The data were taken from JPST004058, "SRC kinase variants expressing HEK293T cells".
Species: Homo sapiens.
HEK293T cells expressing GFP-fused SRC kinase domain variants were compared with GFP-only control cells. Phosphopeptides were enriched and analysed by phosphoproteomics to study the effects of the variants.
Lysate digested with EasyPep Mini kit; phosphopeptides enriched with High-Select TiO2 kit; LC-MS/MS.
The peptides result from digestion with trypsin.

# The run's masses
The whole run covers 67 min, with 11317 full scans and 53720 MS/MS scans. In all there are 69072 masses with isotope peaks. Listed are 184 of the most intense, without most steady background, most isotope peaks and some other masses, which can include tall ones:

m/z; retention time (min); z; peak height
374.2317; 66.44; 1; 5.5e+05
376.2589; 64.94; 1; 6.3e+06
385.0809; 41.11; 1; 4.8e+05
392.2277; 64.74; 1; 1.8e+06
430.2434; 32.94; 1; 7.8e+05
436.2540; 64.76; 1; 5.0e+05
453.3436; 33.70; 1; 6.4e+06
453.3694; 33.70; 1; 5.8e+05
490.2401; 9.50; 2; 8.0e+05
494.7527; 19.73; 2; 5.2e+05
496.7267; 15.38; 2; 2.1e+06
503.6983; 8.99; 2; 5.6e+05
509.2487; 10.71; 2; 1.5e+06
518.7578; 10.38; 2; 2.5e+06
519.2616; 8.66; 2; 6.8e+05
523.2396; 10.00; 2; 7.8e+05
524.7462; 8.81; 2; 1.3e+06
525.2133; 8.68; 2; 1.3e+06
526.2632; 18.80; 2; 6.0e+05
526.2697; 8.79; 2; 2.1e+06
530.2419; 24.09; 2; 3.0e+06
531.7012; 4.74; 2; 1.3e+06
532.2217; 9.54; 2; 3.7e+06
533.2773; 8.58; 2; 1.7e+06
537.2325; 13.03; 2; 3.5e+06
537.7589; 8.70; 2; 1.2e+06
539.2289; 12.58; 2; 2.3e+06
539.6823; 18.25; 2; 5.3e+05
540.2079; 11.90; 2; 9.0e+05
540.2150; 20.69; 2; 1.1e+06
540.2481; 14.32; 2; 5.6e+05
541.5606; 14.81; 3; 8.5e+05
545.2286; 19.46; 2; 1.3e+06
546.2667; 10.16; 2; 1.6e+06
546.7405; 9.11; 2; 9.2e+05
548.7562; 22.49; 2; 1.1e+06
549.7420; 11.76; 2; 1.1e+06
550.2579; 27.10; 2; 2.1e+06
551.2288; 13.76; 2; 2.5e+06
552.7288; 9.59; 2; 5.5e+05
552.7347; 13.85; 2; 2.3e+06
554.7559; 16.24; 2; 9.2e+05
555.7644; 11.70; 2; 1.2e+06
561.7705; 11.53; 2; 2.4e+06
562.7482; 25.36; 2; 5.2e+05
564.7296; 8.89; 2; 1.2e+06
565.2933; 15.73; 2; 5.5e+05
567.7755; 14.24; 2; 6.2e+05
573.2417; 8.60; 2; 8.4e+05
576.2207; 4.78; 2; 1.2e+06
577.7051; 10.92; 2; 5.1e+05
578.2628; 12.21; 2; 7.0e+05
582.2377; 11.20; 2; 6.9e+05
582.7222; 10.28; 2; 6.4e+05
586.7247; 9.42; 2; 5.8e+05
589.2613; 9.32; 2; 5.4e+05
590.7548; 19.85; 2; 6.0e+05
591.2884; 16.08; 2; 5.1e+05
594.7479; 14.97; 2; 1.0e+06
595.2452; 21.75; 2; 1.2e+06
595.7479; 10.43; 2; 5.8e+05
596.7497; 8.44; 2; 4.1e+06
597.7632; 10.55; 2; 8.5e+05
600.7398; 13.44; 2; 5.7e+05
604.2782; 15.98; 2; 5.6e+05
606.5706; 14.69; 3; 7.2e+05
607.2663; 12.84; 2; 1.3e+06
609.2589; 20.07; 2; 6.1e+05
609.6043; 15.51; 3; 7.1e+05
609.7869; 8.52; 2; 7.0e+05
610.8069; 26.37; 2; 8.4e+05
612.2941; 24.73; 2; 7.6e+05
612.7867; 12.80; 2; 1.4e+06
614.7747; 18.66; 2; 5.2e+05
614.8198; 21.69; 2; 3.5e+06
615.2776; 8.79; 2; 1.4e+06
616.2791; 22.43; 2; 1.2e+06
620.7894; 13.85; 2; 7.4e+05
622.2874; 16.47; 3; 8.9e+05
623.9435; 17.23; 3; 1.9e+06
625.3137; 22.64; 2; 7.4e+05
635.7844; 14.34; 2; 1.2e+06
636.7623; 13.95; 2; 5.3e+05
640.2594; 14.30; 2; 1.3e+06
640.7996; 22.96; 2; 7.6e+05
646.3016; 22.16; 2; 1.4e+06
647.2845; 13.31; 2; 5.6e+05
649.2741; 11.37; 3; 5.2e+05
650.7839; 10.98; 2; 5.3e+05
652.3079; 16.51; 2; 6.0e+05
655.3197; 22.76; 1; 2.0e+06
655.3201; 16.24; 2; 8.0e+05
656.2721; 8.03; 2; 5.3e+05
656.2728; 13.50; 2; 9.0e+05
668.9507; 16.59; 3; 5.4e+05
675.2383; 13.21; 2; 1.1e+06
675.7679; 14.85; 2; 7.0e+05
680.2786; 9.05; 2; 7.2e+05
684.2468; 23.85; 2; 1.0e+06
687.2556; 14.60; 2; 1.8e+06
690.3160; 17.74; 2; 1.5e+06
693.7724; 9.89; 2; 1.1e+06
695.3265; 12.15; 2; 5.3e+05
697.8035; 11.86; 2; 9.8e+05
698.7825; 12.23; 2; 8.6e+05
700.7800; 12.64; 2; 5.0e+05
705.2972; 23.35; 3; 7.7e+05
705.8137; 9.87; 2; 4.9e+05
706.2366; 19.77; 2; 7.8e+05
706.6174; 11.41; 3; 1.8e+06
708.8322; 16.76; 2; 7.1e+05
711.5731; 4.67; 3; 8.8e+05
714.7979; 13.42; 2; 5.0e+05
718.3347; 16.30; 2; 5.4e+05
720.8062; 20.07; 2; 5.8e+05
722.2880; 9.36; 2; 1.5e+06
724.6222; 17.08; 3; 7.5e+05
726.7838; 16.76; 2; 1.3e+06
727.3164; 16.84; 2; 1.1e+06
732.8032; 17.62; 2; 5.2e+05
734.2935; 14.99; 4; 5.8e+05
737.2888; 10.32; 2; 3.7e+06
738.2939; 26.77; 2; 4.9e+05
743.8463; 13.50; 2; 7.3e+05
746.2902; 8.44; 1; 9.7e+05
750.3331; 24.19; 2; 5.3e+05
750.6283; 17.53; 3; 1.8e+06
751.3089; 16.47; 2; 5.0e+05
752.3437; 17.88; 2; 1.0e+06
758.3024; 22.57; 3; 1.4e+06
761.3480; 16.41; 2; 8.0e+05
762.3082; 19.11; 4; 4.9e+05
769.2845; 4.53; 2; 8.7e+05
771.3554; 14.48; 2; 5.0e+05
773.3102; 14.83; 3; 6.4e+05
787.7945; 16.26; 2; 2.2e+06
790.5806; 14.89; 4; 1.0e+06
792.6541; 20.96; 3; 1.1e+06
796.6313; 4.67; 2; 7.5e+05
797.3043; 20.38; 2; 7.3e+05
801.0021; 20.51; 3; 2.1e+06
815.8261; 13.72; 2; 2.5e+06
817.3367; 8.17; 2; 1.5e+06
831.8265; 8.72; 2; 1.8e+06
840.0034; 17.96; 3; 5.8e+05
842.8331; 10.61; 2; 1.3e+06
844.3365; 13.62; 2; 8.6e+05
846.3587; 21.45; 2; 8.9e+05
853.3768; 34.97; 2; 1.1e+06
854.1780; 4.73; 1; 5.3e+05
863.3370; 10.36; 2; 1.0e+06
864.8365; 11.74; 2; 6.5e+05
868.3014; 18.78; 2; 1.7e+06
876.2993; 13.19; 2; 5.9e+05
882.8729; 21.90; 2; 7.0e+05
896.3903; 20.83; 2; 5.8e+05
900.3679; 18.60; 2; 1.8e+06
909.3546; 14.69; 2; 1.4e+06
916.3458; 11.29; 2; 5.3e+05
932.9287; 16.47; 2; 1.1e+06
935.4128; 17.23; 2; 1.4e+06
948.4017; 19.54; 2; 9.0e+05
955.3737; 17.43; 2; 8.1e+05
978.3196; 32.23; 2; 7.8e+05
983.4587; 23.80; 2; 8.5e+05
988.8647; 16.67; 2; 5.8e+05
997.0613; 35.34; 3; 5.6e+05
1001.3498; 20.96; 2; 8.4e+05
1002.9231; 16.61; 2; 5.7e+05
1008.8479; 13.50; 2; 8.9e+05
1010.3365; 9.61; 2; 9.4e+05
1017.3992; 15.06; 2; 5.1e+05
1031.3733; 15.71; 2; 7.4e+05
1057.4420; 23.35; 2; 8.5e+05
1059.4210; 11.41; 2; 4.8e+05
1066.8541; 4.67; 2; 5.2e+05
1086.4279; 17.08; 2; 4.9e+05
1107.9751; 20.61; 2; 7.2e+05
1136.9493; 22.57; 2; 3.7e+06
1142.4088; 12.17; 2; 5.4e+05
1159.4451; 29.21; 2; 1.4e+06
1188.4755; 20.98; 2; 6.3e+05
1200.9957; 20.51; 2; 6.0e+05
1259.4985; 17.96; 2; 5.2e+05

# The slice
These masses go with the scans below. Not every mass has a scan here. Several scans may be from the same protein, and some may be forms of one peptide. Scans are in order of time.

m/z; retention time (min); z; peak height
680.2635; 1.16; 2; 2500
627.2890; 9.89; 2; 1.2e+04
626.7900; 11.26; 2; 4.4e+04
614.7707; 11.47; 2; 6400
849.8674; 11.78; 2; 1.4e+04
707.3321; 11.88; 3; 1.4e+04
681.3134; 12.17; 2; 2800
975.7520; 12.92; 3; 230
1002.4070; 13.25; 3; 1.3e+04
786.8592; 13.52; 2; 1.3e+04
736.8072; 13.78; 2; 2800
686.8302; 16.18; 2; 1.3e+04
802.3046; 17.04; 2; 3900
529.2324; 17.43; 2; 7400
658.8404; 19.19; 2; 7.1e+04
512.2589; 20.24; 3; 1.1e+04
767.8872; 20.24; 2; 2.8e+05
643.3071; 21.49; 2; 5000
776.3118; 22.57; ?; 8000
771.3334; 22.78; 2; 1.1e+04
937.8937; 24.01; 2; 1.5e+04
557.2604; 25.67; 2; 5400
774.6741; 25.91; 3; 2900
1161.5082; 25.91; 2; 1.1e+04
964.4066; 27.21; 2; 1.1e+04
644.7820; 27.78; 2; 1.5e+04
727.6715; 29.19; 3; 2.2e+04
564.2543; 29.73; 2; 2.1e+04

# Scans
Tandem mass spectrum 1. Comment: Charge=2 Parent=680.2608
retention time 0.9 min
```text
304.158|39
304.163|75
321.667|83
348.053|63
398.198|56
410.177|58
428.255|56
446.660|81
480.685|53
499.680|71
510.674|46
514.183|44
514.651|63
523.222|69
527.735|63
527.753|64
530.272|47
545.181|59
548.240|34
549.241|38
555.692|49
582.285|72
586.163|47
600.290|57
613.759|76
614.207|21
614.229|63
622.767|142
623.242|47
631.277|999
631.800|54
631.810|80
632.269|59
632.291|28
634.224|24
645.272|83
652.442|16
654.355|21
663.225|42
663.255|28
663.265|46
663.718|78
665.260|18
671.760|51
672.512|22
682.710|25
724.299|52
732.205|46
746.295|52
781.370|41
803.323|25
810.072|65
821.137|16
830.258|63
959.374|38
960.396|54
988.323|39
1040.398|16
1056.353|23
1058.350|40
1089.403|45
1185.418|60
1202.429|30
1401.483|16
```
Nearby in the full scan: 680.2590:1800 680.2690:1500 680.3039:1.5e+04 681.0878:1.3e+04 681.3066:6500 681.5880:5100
Matches:
1. RNTSAS(+79.97)DEDER - confident
Source protein: Leucine-rich repeat flightless-interacting protein 1 (LRRFIP1, Q32MZ4)
Peaks accounted for:
y2: 304.163
y4: 548.240
y5: 663.255
y6: 830.258
y8: 988.323
y9²⁺: 545.181
b5: 530.272
b9: 1056.353
b10: 1185.418
y7-H3PO4: 803.323
prec-H3PO4²⁺: 631.277
prec-NH3²⁺: 671.760

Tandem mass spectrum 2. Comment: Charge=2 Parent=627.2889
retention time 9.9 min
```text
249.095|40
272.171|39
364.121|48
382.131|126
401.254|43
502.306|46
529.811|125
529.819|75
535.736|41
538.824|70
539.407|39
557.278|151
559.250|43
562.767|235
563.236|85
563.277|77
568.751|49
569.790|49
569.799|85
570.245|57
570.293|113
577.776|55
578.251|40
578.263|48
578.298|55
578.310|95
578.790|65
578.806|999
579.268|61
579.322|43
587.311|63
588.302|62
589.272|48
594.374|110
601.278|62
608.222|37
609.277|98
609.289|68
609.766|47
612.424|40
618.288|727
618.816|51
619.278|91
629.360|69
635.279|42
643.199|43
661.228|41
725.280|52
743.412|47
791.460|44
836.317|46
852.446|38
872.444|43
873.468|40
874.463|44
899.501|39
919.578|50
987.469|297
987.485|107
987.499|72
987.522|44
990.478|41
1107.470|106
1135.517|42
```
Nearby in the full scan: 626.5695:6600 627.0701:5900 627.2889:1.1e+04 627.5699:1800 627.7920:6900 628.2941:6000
Matches:
1. EHDENGATGPVK - confident
Source protein: Lupus La protein (SSB, P05455)
Peaks accounted for:
y7: 629.360
y9: 872.444
y10: 987.469
y11²⁺: 562.767
b3: 382.131
b11: 1107.470
b2-H2O: 249.095
b3-H2O: 364.121
b8-H2O: 836.317
prec-H2O²⁺: 618.288

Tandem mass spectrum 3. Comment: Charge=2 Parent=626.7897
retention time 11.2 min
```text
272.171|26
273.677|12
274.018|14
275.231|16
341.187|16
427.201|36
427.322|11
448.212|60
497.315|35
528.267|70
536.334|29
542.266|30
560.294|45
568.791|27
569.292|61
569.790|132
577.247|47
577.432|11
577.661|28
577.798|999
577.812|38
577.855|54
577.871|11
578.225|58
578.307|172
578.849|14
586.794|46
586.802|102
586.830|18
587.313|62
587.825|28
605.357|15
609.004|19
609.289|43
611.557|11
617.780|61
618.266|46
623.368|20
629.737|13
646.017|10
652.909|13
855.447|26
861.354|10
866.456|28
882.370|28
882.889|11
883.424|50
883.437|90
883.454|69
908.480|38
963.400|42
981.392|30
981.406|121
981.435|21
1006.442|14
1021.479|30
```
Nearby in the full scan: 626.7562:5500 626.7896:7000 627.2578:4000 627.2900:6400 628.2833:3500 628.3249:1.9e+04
Matches:
1. AEAAS(+79.97)RSEVPR - leaning
2. AEAASRS(+79.97)EVPR - doubtful
Source protein: Protein FAM246A (FAM246A, A0A494C0Y3) (or a close relative)
Peaks accounted for (best match):
y2: 272.171
y5: 587.313
y8: 981.435
b9: 981.406
b9-H3PO4: 883.424
b9-H2O: 963.400
prec-H3PO4²⁺: 577.798
prec-H2O²⁺: 617.780
prec-NH3²⁺: 618.266

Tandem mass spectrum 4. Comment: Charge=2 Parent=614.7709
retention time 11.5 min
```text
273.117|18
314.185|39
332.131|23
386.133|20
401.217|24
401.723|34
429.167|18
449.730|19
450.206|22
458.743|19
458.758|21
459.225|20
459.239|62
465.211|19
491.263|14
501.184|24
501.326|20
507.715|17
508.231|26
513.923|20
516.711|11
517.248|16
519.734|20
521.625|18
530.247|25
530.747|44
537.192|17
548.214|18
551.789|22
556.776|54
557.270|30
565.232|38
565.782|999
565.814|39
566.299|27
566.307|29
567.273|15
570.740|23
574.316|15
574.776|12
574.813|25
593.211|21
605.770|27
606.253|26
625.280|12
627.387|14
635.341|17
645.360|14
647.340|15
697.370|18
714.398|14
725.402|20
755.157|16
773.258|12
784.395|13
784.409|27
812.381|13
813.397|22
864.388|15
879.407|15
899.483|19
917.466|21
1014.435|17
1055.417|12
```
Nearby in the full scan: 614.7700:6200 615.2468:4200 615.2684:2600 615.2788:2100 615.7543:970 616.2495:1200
Matches:
1. VDDSSGS(+79.97)IGRR - fairly confident
2. VDDSS(+79.97)GSIGRR - doubtful
Source protein: Glycine--tRNA ligase (GARS1, P41250)
Peaks accounted for (best match):
y4: 501.326
y7: 812.381
y8²⁺: 450.206
y9: 1014.435
y9²⁺: 507.715
y10²⁺: 565.232
y6-H3PO4²⁺: 314.185
y7-H3PO4: 714.398
y8-H3PO4²⁺: 401.217
prec-H3PO4²⁺: 565.782
prec-H2O²⁺: 605.770
prec-NH3²⁺: 606.253

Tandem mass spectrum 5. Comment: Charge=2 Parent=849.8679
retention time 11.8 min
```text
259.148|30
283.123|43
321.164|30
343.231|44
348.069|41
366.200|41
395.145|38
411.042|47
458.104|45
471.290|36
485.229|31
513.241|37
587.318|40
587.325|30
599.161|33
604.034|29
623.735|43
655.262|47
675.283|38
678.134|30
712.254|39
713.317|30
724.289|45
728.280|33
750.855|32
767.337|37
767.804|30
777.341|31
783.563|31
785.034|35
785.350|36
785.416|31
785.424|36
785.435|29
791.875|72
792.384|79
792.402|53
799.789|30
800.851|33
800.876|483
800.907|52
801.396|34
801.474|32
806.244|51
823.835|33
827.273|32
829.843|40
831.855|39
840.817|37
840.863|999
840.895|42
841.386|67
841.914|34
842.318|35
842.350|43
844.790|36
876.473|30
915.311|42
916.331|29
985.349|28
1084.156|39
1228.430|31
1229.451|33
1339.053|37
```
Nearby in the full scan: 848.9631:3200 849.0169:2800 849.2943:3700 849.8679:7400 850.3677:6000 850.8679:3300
Matches:
1. EKGS(+79.97)ETDSAQDQPVK - tentative
2. EKGSET(+79.97)DSAQDQPVK - doubtful
Source protein: Glycylpeptide N-tetradecanoyltransferase 1 (NMT1, P30419)
Peaks accounted for (best match):
y3: 343.231
y4: 471.290
y7: 785.416
y14²⁺: 785.350
b6: 712.254
b7: 827.273
b9: 985.349
b11: 1228.430
y9-H2O²⁺: 485.229
b14-H2O²⁺: 767.804
prec-H3PO4²⁺: 800.876
prec-H2O²⁺: 840.863

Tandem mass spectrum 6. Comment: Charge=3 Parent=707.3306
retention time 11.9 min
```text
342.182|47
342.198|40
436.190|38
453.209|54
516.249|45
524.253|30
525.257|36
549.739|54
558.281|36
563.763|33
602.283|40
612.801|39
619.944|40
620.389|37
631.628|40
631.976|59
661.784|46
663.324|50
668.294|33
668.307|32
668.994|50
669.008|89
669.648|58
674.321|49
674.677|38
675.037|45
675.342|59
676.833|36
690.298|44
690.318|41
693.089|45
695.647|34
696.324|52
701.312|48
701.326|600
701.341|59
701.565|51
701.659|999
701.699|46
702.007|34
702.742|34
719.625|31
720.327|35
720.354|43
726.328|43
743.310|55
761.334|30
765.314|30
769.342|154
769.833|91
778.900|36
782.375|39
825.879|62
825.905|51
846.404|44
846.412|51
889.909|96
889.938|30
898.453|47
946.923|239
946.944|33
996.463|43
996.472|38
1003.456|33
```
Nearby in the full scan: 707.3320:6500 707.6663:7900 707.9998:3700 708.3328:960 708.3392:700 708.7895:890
Matches:
1. QVNQISGAHNTSDKQT(+79.97)PSK - tentative
2. QVNQISGAHNTS(+79.97)DKQTPSK - doubtful
3. QVNQISGAHNTSDKQTPS(+79.97)K - doubtful
4. QVNQISGAHNT(+79.97)SDKQTPSK - doubtful
Source protein: Denticleless protein homolog (DTL, Q9NZJ0)
Peaks accounted for (best match):
y11²⁺: 661.784
y14²⁺: 769.342
y15²⁺: 825.879
y16²⁺: 889.909
y17²⁺: 946.923
y18²⁺: 996.463
b3: 342.182
b10²⁺: 525.257
y11-H3PO4²⁺: 612.801
y13-H3PO4²⁺: 676.833
y14-H3PO4²⁺: 720.354
b4-NH3: 453.209
b10-H2O²⁺: 516.249
b13-NH3²⁺: 668.294
b16-H3PO4²⁺: 846.412
prec-H3PO4³⁺: 674.677
prec-H2O³⁺: 701.326
prec-NH3³⁺: 701.659

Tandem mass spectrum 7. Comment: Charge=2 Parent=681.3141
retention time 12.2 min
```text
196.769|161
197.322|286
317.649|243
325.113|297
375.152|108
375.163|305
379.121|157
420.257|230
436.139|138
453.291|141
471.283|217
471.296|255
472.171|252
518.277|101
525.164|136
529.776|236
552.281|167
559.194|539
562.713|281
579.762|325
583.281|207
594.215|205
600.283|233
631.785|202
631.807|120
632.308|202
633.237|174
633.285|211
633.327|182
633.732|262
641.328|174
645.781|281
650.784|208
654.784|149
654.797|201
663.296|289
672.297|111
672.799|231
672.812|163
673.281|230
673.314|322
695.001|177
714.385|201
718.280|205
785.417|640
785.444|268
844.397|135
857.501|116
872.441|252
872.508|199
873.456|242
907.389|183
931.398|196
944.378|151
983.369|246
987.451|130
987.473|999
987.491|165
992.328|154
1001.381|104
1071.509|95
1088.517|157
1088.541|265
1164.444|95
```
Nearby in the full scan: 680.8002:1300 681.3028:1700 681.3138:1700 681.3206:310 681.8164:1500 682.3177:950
Matches:
1. GSETDSAQDQPVK - confident
Source protein: Glycylpeptide N-tetradecanoyltransferase 1 (NMT1, P30419)
Peaks accounted for:
y4: 471.296
y6: 714.385
y7: 785.417
y8: 872.441
y9: 987.473
y10: 1088.517
b4: 375.152
y10-NH3: 1071.509
y11-H2O²⁺: 600.283
b5-H2O: 472.171
b6-H2O: 559.194
b10-H2O: 1001.381
prec-H2O²⁺: 672.297
prec-NH3²⁺: 672.799

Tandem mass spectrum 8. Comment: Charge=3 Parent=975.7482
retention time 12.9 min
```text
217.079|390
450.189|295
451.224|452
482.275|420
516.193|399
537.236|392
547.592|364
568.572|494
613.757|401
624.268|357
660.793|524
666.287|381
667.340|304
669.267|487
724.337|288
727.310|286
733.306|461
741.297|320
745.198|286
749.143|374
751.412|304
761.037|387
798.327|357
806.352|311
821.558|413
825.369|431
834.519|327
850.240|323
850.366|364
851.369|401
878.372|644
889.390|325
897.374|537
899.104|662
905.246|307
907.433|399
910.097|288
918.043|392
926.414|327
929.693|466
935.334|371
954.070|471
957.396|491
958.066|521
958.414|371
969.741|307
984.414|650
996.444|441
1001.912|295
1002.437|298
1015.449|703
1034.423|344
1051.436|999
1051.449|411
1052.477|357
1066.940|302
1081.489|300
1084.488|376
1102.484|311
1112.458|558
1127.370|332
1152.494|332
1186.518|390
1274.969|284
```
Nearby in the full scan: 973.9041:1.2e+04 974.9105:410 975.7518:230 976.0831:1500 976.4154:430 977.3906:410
Matches:
1. SSSTSSSTVTSSAGSEQQNQSSSGSESTDK - fairly confident
Source protein: RING1 and YY1-binding protein (RYBP, Q8N488)
Peaks accounted for:
y6: 666.287
y9: 897.374
y10: 984.414
y11: 1112.458
y12²⁺: 613.757
y15²⁺: 806.352
y17²⁺: 878.372
y19²⁺: 957.396
y21²⁺: 1051.436
b5: 450.189
y13-NH3²⁺: 669.267
y14-NH3²⁺: 733.306
y24-NH3²⁺: 1186.518
b13-H2O: 1152.494
prec-H2O³⁺: 969.741

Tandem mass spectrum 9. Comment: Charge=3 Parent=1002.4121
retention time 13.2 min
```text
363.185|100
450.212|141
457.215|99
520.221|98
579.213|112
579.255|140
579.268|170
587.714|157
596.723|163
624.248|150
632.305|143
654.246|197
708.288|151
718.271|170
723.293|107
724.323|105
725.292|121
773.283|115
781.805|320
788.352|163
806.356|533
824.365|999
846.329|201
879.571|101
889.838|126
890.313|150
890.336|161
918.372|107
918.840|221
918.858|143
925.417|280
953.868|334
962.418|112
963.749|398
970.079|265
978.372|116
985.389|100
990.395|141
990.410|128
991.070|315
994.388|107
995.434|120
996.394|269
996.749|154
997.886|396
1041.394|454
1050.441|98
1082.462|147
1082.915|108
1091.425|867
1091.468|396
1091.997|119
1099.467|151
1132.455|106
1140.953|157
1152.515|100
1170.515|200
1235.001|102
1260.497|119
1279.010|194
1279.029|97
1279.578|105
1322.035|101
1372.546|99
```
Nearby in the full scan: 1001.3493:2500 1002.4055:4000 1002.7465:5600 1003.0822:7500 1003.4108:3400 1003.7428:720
Matches:
1. SSSTSSSTVTSSAGSEQQNQSSS(+79.97)GSESTDK - leaning
2. SSSTSSSTVTSSAGSEQQNQSSSGS(+79.97)ESTDK - doubtful
3. SSSTSSSTVTSSAGSEQQNQSS(+79.97)SGSESTDK - doubtful
Source protein: RING1 and YY1-binding protein (RYBP, Q8N488)
Peaks accounted for (best match):
y3: 363.185
y4: 450.212
y5: 579.268
y8: 890.313
y11²⁺: 596.723
y14²⁺: 781.805
y15²⁺: 846.329
y16²⁺: 889.838
y18²⁺: 953.868
y21²⁺: 1091.425
y22²⁺: 1140.953
y24²⁺: 1235.001
y26²⁺: 1322.035
y27²⁺: 1372.546
b7: 624.248
b8: 725.292
b9: 824.365
b10: 925.417
b12: 1099.467
b13: 1170.515
y11-H2O²⁺: 587.714
y14-NH3²⁺: 773.283
y21-NH3²⁺: 1082.915
y22-NH3²⁺: 1132.455
b9-H2O: 806.356
b13-H2O: 1152.515
prec-H2O³⁺: 996.394
y16²⁺ M+1: 890.336

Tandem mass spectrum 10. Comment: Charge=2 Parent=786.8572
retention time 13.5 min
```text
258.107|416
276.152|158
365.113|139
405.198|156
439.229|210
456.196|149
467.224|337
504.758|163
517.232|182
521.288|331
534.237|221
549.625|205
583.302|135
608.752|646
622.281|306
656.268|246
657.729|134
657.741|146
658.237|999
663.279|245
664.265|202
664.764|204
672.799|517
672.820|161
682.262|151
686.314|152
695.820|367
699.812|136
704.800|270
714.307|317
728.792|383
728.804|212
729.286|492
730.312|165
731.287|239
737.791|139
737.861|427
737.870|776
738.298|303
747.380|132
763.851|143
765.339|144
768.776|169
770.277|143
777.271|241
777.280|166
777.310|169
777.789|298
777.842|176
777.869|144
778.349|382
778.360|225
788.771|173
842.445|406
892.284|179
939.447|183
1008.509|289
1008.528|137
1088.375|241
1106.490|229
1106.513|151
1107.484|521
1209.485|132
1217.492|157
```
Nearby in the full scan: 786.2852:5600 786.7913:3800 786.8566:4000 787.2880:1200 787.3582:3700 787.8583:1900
Matches:
1. IDTHPS(+79.97)PSHSSTVK - confident
Source protein: THO complex subunit 2 (THOC2, Q8NI27)
Peaks accounted for:
y5: 521.288
y8: 842.445
y10: 1106.490
y11²⁺: 622.281
y12²⁺: 672.799
y13²⁺: 730.312
b4: 467.224
b6: 731.287
b12²⁺: 664.265
y10-H3PO4: 1008.509
y10-H3PO4²⁺: 504.758
b13-H2O²⁺: 704.800
a4: 439.229
prec-H3PO4²⁺: 737.870
prec-H2O²⁺: 777.842
prec-NH3²⁺: 778.349
b12²⁺ M+1: 664.764

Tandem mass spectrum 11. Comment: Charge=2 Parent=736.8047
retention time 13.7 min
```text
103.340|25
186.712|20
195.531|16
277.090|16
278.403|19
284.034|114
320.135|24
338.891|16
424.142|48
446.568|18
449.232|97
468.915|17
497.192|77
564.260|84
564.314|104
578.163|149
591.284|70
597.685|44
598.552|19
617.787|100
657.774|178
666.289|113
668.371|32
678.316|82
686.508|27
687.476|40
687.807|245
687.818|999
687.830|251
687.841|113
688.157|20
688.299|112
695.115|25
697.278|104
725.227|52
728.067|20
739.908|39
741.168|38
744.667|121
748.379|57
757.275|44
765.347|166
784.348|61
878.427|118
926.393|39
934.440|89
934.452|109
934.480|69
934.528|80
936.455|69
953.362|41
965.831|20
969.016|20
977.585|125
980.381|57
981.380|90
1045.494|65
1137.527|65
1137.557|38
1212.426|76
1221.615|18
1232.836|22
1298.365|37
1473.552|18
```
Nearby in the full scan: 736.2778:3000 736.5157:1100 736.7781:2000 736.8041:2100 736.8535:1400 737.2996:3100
Matches:
1. S(+79.97)DQQGEALDSSQK - fairly confident
Source protein: Leucine-rich repeat flightless-interacting protein 1 (LRRFIP1, Q32MZ4)
Peaks accounted for:
y4: 449.232
y5: 564.260
y7: 748.379
y9: 934.452
y10-NH3: 1045.494
b5-H2O: 578.163
b9-H3PO4: 926.393
prec-H3PO4²⁺: 687.807

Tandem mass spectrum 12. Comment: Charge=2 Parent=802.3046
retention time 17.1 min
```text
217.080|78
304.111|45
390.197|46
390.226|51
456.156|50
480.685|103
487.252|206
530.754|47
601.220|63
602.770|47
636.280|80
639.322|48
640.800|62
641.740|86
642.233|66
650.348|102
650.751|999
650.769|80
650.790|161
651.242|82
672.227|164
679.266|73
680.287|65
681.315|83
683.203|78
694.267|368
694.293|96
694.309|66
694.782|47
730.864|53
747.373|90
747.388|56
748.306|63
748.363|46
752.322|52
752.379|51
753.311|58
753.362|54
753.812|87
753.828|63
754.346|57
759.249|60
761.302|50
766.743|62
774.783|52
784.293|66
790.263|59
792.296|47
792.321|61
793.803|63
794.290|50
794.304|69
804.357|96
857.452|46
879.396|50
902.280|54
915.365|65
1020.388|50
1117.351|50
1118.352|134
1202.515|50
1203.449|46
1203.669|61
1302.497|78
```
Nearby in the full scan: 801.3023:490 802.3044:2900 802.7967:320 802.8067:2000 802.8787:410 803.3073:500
Matches:
1. SESPC(+57.02)ES(+79.97)PYPNEK - confident
Source protein: THO complex subunit 2 (THOC2, Q8NI27)
Peaks accounted for:
y3: 390.197
y4: 487.252
y6: 747.373
y9: 1203.449
y10²⁺: 650.751
y11²⁺: 694.267
b2: 217.080
b3: 304.111
b9: 1117.351
y10-H3PO4: 1202.515
y10-H2O²⁺: 641.740
y10-NH3²⁺: 642.233
b6-H2O: 672.227
b7-H3PO4: 759.249
prec-H3PO4²⁺: 753.311
prec-NH3²⁺: 793.803
prec-H3PO4²⁺ M+1: 753.812
prec-NH3²⁺ M+1: 794.304

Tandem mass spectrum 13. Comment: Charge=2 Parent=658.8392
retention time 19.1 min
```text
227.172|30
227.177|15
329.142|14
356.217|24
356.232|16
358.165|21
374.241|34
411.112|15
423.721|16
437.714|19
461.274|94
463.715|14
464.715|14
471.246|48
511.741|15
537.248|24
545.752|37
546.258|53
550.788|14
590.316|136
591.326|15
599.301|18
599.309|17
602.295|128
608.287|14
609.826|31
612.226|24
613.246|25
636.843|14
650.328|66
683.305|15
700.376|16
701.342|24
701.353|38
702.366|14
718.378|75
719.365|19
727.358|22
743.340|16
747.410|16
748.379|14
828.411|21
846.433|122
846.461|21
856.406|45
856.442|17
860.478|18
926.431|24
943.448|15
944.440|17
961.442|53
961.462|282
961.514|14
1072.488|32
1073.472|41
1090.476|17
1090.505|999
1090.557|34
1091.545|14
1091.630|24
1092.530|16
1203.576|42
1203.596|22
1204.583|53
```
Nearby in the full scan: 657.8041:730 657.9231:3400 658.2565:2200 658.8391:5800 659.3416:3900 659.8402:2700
Matches:
1. IIEDQQESLNK - confident
Source protein: Lupus La protein (SSB, P05455)
Peaks accounted for:
y3: 374.241
y4: 461.274
y5: 590.316
y6: 718.378
y7: 846.433
y7²⁺: 423.721
y8: 961.462
y9: 1090.505
y9²⁺: 545.752
y10: 1203.576
y10²⁺: 602.295
b2: 227.177
b3: 356.217
b4: 471.246
b5: 599.301
b6: 727.358
b7: 856.406
b8: 943.448
y3-H2O: 356.232
y6-H2O: 700.376
y6-NH3: 701.342
y7-H2O: 828.411
y8-NH3: 944.440
y9-H2O: 1072.488
y9-NH3: 1073.472
y9-NH3²⁺: 537.248
prec-NH3²⁺: 650.328
internal IED: 358.165
y10 M+1: 1204.583

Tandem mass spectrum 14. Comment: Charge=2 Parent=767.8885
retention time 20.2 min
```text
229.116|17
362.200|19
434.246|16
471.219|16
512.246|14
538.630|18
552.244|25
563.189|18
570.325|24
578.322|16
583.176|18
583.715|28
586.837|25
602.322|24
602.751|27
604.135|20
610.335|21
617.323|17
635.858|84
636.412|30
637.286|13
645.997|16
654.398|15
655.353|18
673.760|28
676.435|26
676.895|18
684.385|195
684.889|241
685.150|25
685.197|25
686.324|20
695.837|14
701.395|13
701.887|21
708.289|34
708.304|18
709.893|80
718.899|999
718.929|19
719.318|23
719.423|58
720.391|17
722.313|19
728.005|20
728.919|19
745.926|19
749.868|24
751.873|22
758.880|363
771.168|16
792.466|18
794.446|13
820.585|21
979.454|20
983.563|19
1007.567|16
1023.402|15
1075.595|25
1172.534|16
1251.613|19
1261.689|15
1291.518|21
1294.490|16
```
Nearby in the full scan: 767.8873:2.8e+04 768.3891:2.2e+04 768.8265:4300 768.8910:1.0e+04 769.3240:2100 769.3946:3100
Matches:
1. S(+79.97)PVSTRPLPSASQK - fairly confident
Source protein: Protein LSM14 homolog A (LSM14A, Q8ND56)
Peaks accounted for:
y3: 362.200
y6: 617.323
y9: 983.563
y12²⁺: 635.858
y13²⁺: 684.385
b6: 708.304
b6-H3PO4: 610.335
b11-H3PO4: 1075.595
b13-NH3²⁺: 686.324
prec-H3PO4²⁺: 718.899
prec-H2O²⁺: 758.880
internal PSASQ: 471.219
y13²⁺ M+1: 684.889

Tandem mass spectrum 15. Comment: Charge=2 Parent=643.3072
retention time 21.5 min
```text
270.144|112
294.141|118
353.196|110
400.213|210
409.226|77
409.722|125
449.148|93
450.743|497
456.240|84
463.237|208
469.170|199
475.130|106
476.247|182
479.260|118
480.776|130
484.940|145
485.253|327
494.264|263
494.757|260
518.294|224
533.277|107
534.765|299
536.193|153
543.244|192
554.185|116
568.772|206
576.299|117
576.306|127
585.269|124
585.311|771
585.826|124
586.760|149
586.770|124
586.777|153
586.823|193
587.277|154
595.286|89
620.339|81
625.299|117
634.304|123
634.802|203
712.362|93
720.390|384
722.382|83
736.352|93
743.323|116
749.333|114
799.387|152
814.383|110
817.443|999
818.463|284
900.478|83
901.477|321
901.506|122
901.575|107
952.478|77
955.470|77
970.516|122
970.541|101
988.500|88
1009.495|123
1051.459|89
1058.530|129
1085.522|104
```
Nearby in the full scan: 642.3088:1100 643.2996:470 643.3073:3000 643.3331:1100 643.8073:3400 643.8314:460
Matches:
1. ISST(+79.97)PTTETIR - fairly confident
2. ISS(+79.97)TPTTETIR - doubtful
Source protein: ATPase family AAA domain-containing protein 5 (ATAD5, Q96QE3)
Peaks accounted for (best match):
y4: 518.294
y6: 720.390
y7: 817.443
y7²⁺: 409.226
y9²⁺: 543.244
y10²⁺: 586.760
b4: 469.170
y8-H3PO4: 900.478
y8-H3PO4²⁺: 450.743
y9-H3PO4²⁺: 494.264
b3-H2O: 270.144
b8-H3PO4: 799.387
prec-H2O²⁺: 634.304

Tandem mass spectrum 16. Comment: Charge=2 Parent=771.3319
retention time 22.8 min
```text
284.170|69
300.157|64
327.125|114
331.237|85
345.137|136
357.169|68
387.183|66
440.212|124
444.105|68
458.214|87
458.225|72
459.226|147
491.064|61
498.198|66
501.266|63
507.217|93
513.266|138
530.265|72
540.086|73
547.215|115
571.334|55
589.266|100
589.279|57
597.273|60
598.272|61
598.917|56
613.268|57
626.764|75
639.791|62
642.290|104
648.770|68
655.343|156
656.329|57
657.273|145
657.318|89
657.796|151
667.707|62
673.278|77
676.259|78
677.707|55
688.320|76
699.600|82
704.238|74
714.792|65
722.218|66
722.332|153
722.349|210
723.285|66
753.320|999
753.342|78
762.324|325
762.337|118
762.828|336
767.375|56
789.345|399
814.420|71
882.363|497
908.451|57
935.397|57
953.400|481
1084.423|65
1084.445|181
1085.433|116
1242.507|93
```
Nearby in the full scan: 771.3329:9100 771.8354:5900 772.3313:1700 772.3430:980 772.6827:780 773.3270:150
Matches:
1. IDAGTMAEPSAS(+79.97)PSK - tentative
2. IDAGTMAEPSASPS(+79.97)K - doubtful
Source protein: Uncharacterized protein C9orf40 (C9orf40, Q8IXQ3)
Peaks accounted for (best match):
y4: 498.198
y7: 753.320
y8: 882.363
y9: 953.400
y10: 1084.445
y12: 1242.507
y13²⁺: 657.273
y14²⁺: 714.792
b3: 300.157
b5: 458.225
b6: 589.266
b8: 789.345
y7-H3PO4: 655.343
y9-H2O: 935.397
y13-NH3²⁺: 648.770
b5-H2O: 440.212
b7-H2O: 642.290
prec-H3PO4²⁺: 722.349
prec-H2O²⁺: 762.324
prec-NH3²⁺: 762.828

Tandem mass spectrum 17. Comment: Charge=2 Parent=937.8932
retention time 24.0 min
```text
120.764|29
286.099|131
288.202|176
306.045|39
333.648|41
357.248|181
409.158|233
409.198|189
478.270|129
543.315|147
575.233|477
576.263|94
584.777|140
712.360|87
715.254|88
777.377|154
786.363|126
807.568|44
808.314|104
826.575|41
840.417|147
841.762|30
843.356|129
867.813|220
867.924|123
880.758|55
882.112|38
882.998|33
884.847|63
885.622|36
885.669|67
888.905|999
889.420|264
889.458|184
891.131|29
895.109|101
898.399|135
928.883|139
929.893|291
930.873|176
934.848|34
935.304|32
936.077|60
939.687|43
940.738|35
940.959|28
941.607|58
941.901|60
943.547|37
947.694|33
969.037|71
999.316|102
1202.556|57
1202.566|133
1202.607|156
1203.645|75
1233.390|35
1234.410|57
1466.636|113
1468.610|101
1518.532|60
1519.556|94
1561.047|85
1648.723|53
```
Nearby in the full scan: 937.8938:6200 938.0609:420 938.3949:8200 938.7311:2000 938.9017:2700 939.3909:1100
Matches:
1. RAT(+79.97)PS(+79.97)PC(+57.02)SSEVGEPIK - fairly confident
Source protein: Teashirt homolog 3 (TSHZ3, Q63HK5)
Peaks accounted for:
y3: 357.248
y5: 543.315
y11: 1202.566
y13: 1466.636
b3: 409.158
b10: 1233.390
b13: 1518.532
b5-H3PO4: 575.233
b8-H2O: 999.316
prec-H3PO4²⁺: 888.905
prec-H2O²⁺: 928.883

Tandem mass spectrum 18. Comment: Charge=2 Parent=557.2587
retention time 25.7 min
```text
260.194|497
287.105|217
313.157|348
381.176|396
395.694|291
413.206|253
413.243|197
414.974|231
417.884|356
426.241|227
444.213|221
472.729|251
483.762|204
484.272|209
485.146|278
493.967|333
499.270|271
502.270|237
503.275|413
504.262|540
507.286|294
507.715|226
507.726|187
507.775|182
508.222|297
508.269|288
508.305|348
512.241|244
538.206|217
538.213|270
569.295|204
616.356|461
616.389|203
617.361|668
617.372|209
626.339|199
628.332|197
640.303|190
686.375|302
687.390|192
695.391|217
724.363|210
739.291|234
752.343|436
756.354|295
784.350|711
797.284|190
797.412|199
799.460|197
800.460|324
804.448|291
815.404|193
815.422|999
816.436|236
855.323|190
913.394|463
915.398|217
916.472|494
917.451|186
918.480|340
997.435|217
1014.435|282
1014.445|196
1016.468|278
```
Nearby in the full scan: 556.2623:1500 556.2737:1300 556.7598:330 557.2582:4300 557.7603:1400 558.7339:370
Matches:
1. VTES(+79.97)IEDIK - confident
Source protein: Zinc finger MYM-type protein 4 (ZMYM4, Q5VZL5)
Peaks accounted for:
y2: 260.194
y4: 504.262
y5: 617.361
y6: 784.350
y7: 913.394
y8: 1014.435
y8²⁺: 507.726
b6: 739.291
y6-H3PO4: 686.375
y7-H3PO4: 815.422
y8-H3PO4: 916.472
b7-H3PO4: 756.354
prec-H3PO4²⁺: 508.269

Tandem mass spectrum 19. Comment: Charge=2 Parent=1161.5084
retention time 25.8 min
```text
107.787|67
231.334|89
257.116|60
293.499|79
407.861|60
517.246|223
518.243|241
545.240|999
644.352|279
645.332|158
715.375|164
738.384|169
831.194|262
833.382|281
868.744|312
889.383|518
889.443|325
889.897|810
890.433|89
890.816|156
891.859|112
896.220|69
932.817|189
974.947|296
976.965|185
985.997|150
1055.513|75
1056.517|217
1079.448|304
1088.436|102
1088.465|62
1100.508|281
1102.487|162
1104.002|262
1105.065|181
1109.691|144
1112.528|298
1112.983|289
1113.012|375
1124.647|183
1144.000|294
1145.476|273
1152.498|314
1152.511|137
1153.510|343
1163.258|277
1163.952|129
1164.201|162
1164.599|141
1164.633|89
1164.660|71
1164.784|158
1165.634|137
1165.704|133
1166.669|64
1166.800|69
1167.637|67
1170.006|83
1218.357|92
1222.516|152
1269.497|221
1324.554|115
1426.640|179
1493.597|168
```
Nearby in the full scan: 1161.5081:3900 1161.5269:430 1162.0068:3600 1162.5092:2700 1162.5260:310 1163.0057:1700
Matches:
1. NEMGIPQQTTS(+79.97)PENAGPQNTK - fairly confident
Source protein: Disks large-associated protein 5 (DLGAP5, Q15398)
Peaks accounted for:
y7: 715.375
y10: 1055.513
y11: 1222.516
b5: 545.240
b10: 1100.508
b13: 1493.597
a5: 517.246
prec-H3PO4²⁺: 1112.528
prec-H2O²⁺: 1152.498

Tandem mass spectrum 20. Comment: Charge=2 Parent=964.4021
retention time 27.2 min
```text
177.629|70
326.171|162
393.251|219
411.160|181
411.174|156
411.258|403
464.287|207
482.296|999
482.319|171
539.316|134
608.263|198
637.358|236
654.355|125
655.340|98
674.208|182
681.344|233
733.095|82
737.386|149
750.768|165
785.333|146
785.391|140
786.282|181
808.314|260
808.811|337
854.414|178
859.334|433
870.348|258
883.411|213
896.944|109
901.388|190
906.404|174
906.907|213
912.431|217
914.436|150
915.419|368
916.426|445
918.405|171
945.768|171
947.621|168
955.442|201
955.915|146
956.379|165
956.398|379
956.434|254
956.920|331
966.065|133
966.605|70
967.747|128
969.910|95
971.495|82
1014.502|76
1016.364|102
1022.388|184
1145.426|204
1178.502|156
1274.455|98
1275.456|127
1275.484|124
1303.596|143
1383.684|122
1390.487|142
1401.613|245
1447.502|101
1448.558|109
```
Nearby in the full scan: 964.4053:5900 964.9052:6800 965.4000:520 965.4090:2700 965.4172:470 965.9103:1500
Matches:
1. PLSLAGDEETEC(+57.02)QSS(+79.97)PK - fairly confident
2. PLSLAGDEETEC(+57.02)QS(+79.97)SPK - doubtful
Source protein: tRNA 2'-phosphotransferase 1 (TRPT1, Q86TN4)
Peaks accounted for (best match):
y3: 411.160
y6: 786.282
y8: 1016.364
y9: 1145.426
y10: 1274.455
y15²⁺: 859.334
b4: 411.258
b5: 482.296
b6: 539.316
b7: 654.355
b9: 912.431
y8-H3PO4: 918.405
y13-NH3²⁺: 750.768
b4-H2O: 393.251
b5-H2O: 464.287
prec-H3PO4²⁺: 915.419
y10 M+1: 1275.456

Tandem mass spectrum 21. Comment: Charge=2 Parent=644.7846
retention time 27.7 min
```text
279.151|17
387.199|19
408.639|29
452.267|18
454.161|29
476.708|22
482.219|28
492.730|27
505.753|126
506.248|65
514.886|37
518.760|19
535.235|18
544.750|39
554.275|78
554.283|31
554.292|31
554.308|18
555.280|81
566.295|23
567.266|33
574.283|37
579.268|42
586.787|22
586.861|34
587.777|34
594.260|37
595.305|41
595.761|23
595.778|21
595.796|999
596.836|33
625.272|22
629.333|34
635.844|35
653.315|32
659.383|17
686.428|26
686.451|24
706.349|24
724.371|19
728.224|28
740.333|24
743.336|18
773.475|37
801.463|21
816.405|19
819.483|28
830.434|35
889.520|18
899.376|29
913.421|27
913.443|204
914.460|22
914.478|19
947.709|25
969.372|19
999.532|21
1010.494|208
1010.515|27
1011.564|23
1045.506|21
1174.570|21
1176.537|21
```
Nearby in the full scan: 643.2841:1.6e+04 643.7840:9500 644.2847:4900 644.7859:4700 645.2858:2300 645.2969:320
Matches:
1. T(+79.97)PPPYSVYER - confident
Source protein: Dedicator of cytokinesis protein 4 (DOCK4, Q8N1I0)
Peaks accounted for:
y4: 566.295
y5: 653.315
y6: 816.405
y7: 913.443
y8: 1010.494
y8²⁺: 505.753
y9²⁺: 554.275
b7-H3PO4: 724.371
prec-H3PO4²⁺: 595.796

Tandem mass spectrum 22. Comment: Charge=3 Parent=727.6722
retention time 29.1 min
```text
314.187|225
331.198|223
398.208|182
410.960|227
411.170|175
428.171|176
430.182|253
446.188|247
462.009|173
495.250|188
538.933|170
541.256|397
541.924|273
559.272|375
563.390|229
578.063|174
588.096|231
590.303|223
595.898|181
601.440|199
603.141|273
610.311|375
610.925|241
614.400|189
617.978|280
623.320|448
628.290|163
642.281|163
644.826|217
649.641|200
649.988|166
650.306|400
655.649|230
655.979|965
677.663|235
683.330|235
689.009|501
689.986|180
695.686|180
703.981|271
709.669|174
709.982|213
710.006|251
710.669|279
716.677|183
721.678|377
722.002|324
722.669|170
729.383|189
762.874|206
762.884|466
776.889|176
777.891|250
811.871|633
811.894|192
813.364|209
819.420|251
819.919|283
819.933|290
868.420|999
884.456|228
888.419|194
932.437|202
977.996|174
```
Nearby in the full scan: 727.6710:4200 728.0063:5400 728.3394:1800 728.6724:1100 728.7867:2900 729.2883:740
Matches:
1. ESTQLSPADLTEGKPT(+79.97)DPSK - tentative
2. ESTQLSPADLT(+79.97)EGKPTDPSK - doubtful
3. ESTQLS(+79.97)PADLTEGKPTDPSK - doubtful
Source protein: RNA cytosine C(5)-methyltransferase NSUN2 (NSUN2, Q08J23)
Peaks accounted for (best match):
y3: 331.198
y15²⁺: 811.871
y16²⁺: 868.420
y17²⁺: 932.437
y18³⁺: 655.649
b4: 446.188
b5: 559.272
b15²⁺: 777.891
y15-H3PO4²⁺: 762.884
b4-H2O: 428.171
b5-H2O: 541.256
b6-H2O: 628.290
prec-NH3³⁺: 722.002

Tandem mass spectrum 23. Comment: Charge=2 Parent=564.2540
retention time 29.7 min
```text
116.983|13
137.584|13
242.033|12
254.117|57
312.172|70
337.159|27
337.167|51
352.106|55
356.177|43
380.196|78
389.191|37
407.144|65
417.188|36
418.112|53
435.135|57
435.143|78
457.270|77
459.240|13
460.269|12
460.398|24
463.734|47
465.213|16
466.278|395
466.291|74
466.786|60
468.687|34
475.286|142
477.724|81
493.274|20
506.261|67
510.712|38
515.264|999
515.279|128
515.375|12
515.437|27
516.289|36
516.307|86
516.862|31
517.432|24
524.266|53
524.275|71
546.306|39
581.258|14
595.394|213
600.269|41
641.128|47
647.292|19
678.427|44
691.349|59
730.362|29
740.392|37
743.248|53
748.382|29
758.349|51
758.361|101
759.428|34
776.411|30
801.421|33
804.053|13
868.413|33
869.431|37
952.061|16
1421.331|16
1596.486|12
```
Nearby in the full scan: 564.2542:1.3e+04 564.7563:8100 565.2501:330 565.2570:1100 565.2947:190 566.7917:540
Matches: no peptide assigned

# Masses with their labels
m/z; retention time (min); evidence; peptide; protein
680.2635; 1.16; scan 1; RNTSAS(+79.97)DEDER; LRRFIP1
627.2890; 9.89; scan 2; EHDENGATGPVK; SSB
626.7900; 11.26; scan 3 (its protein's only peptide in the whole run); AEAAS(+79.97)RSEVPR (site uncertain); FAM246A (or a close relative) (rests on one peptide)
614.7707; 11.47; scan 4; VDDSSGS(+79.97)IGRR (site uncertain); GARS1
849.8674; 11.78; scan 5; EKGS(+79.97)ETDSAQDQPVK (site uncertain); NMT1
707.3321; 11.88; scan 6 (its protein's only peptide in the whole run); QVNQISGAHNTSDKQT(+79.97)PSK (site uncertain); DTL (rests on one peptide)
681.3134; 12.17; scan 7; GSETDSAQDQPVK; NMT1
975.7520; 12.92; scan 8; SSSTSSSTVTSSAGSEQQNQSSSGSESTDK; RYBP
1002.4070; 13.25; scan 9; SSSTSSSTVTSSAGSEQQNQSSS(+79.97)GSESTDK (site uncertain); RYBP
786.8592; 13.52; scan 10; IDTHPS(+79.97)PSHSSTVK; THOC2
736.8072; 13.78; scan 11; S(+79.97)DQQGEALDSSQK; LRRFIP1
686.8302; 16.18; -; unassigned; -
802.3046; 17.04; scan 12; SESPC(+57.02)ES(+79.97)PYPNEK; THOC2
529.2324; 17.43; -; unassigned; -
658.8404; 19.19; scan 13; IIEDQQESLNK; SSB
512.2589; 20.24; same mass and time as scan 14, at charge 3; S(+79.97)PVSTRPLPSASQK; LSM14A
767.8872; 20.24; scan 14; S(+79.97)PVSTRPLPSASQK; LSM14A
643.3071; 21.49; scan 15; ISST(+79.97)PTTETIR (site uncertain); ATAD5
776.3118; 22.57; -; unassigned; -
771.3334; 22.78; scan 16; IDAGTMAEPSAS(+79.97)PSK (site uncertain); C9orf40
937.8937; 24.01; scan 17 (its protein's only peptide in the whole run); RAT(+79.97)PS(+79.97)PC(+57.02)SSEVGEPIK; TSHZ3 (rests on one peptide)
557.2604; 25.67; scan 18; VTES(+79.97)IEDIK; ZMYM4
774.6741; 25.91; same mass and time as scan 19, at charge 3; NEMGIPQQTTS(+79.97)PENAGPQNTK; DLGAP5
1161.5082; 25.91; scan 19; NEMGIPQQTTS(+79.97)PENAGPQNTK; DLGAP5
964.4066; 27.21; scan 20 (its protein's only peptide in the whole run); PLSLAGDEETEC(+57.02)QSS(+79.97)PK (site uncertain); TRPT1 (rests on one peptide)
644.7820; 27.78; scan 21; T(+79.97)PPPYSVYER; DOCK4
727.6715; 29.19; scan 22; ESTQLSPADLTEGKPT(+79.97)DPSK (site uncertain); NSUN2
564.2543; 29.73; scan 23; unassigned; -

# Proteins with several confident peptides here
- Scans 1 and 11: 2 peptides of Leucine-rich repeat flightless-interacting protein 1 (LRRFIP1, Q32MZ4). These scans cover residues 63-73 and 555-567 of its 808 residues.
- Scans 2 and 13: 2 peptides of Lupus La protein (SSB, P05455). These scans cover residues 318-328 and 372-383 of its 408 residues.
- Scans 5 and 7: 2 peptides of Glycylpeptide N-tetradecanoyltransferase 1 (NMT1, P30419). These scans cover residues 66-80 of its 496 residues.
- Scans 10 and 12: 2 peptides of THO complex subunit 2 (THOC2, Q8NI27). These scans cover residues 1412-1425 and 1514-1526 of its 1593 residues.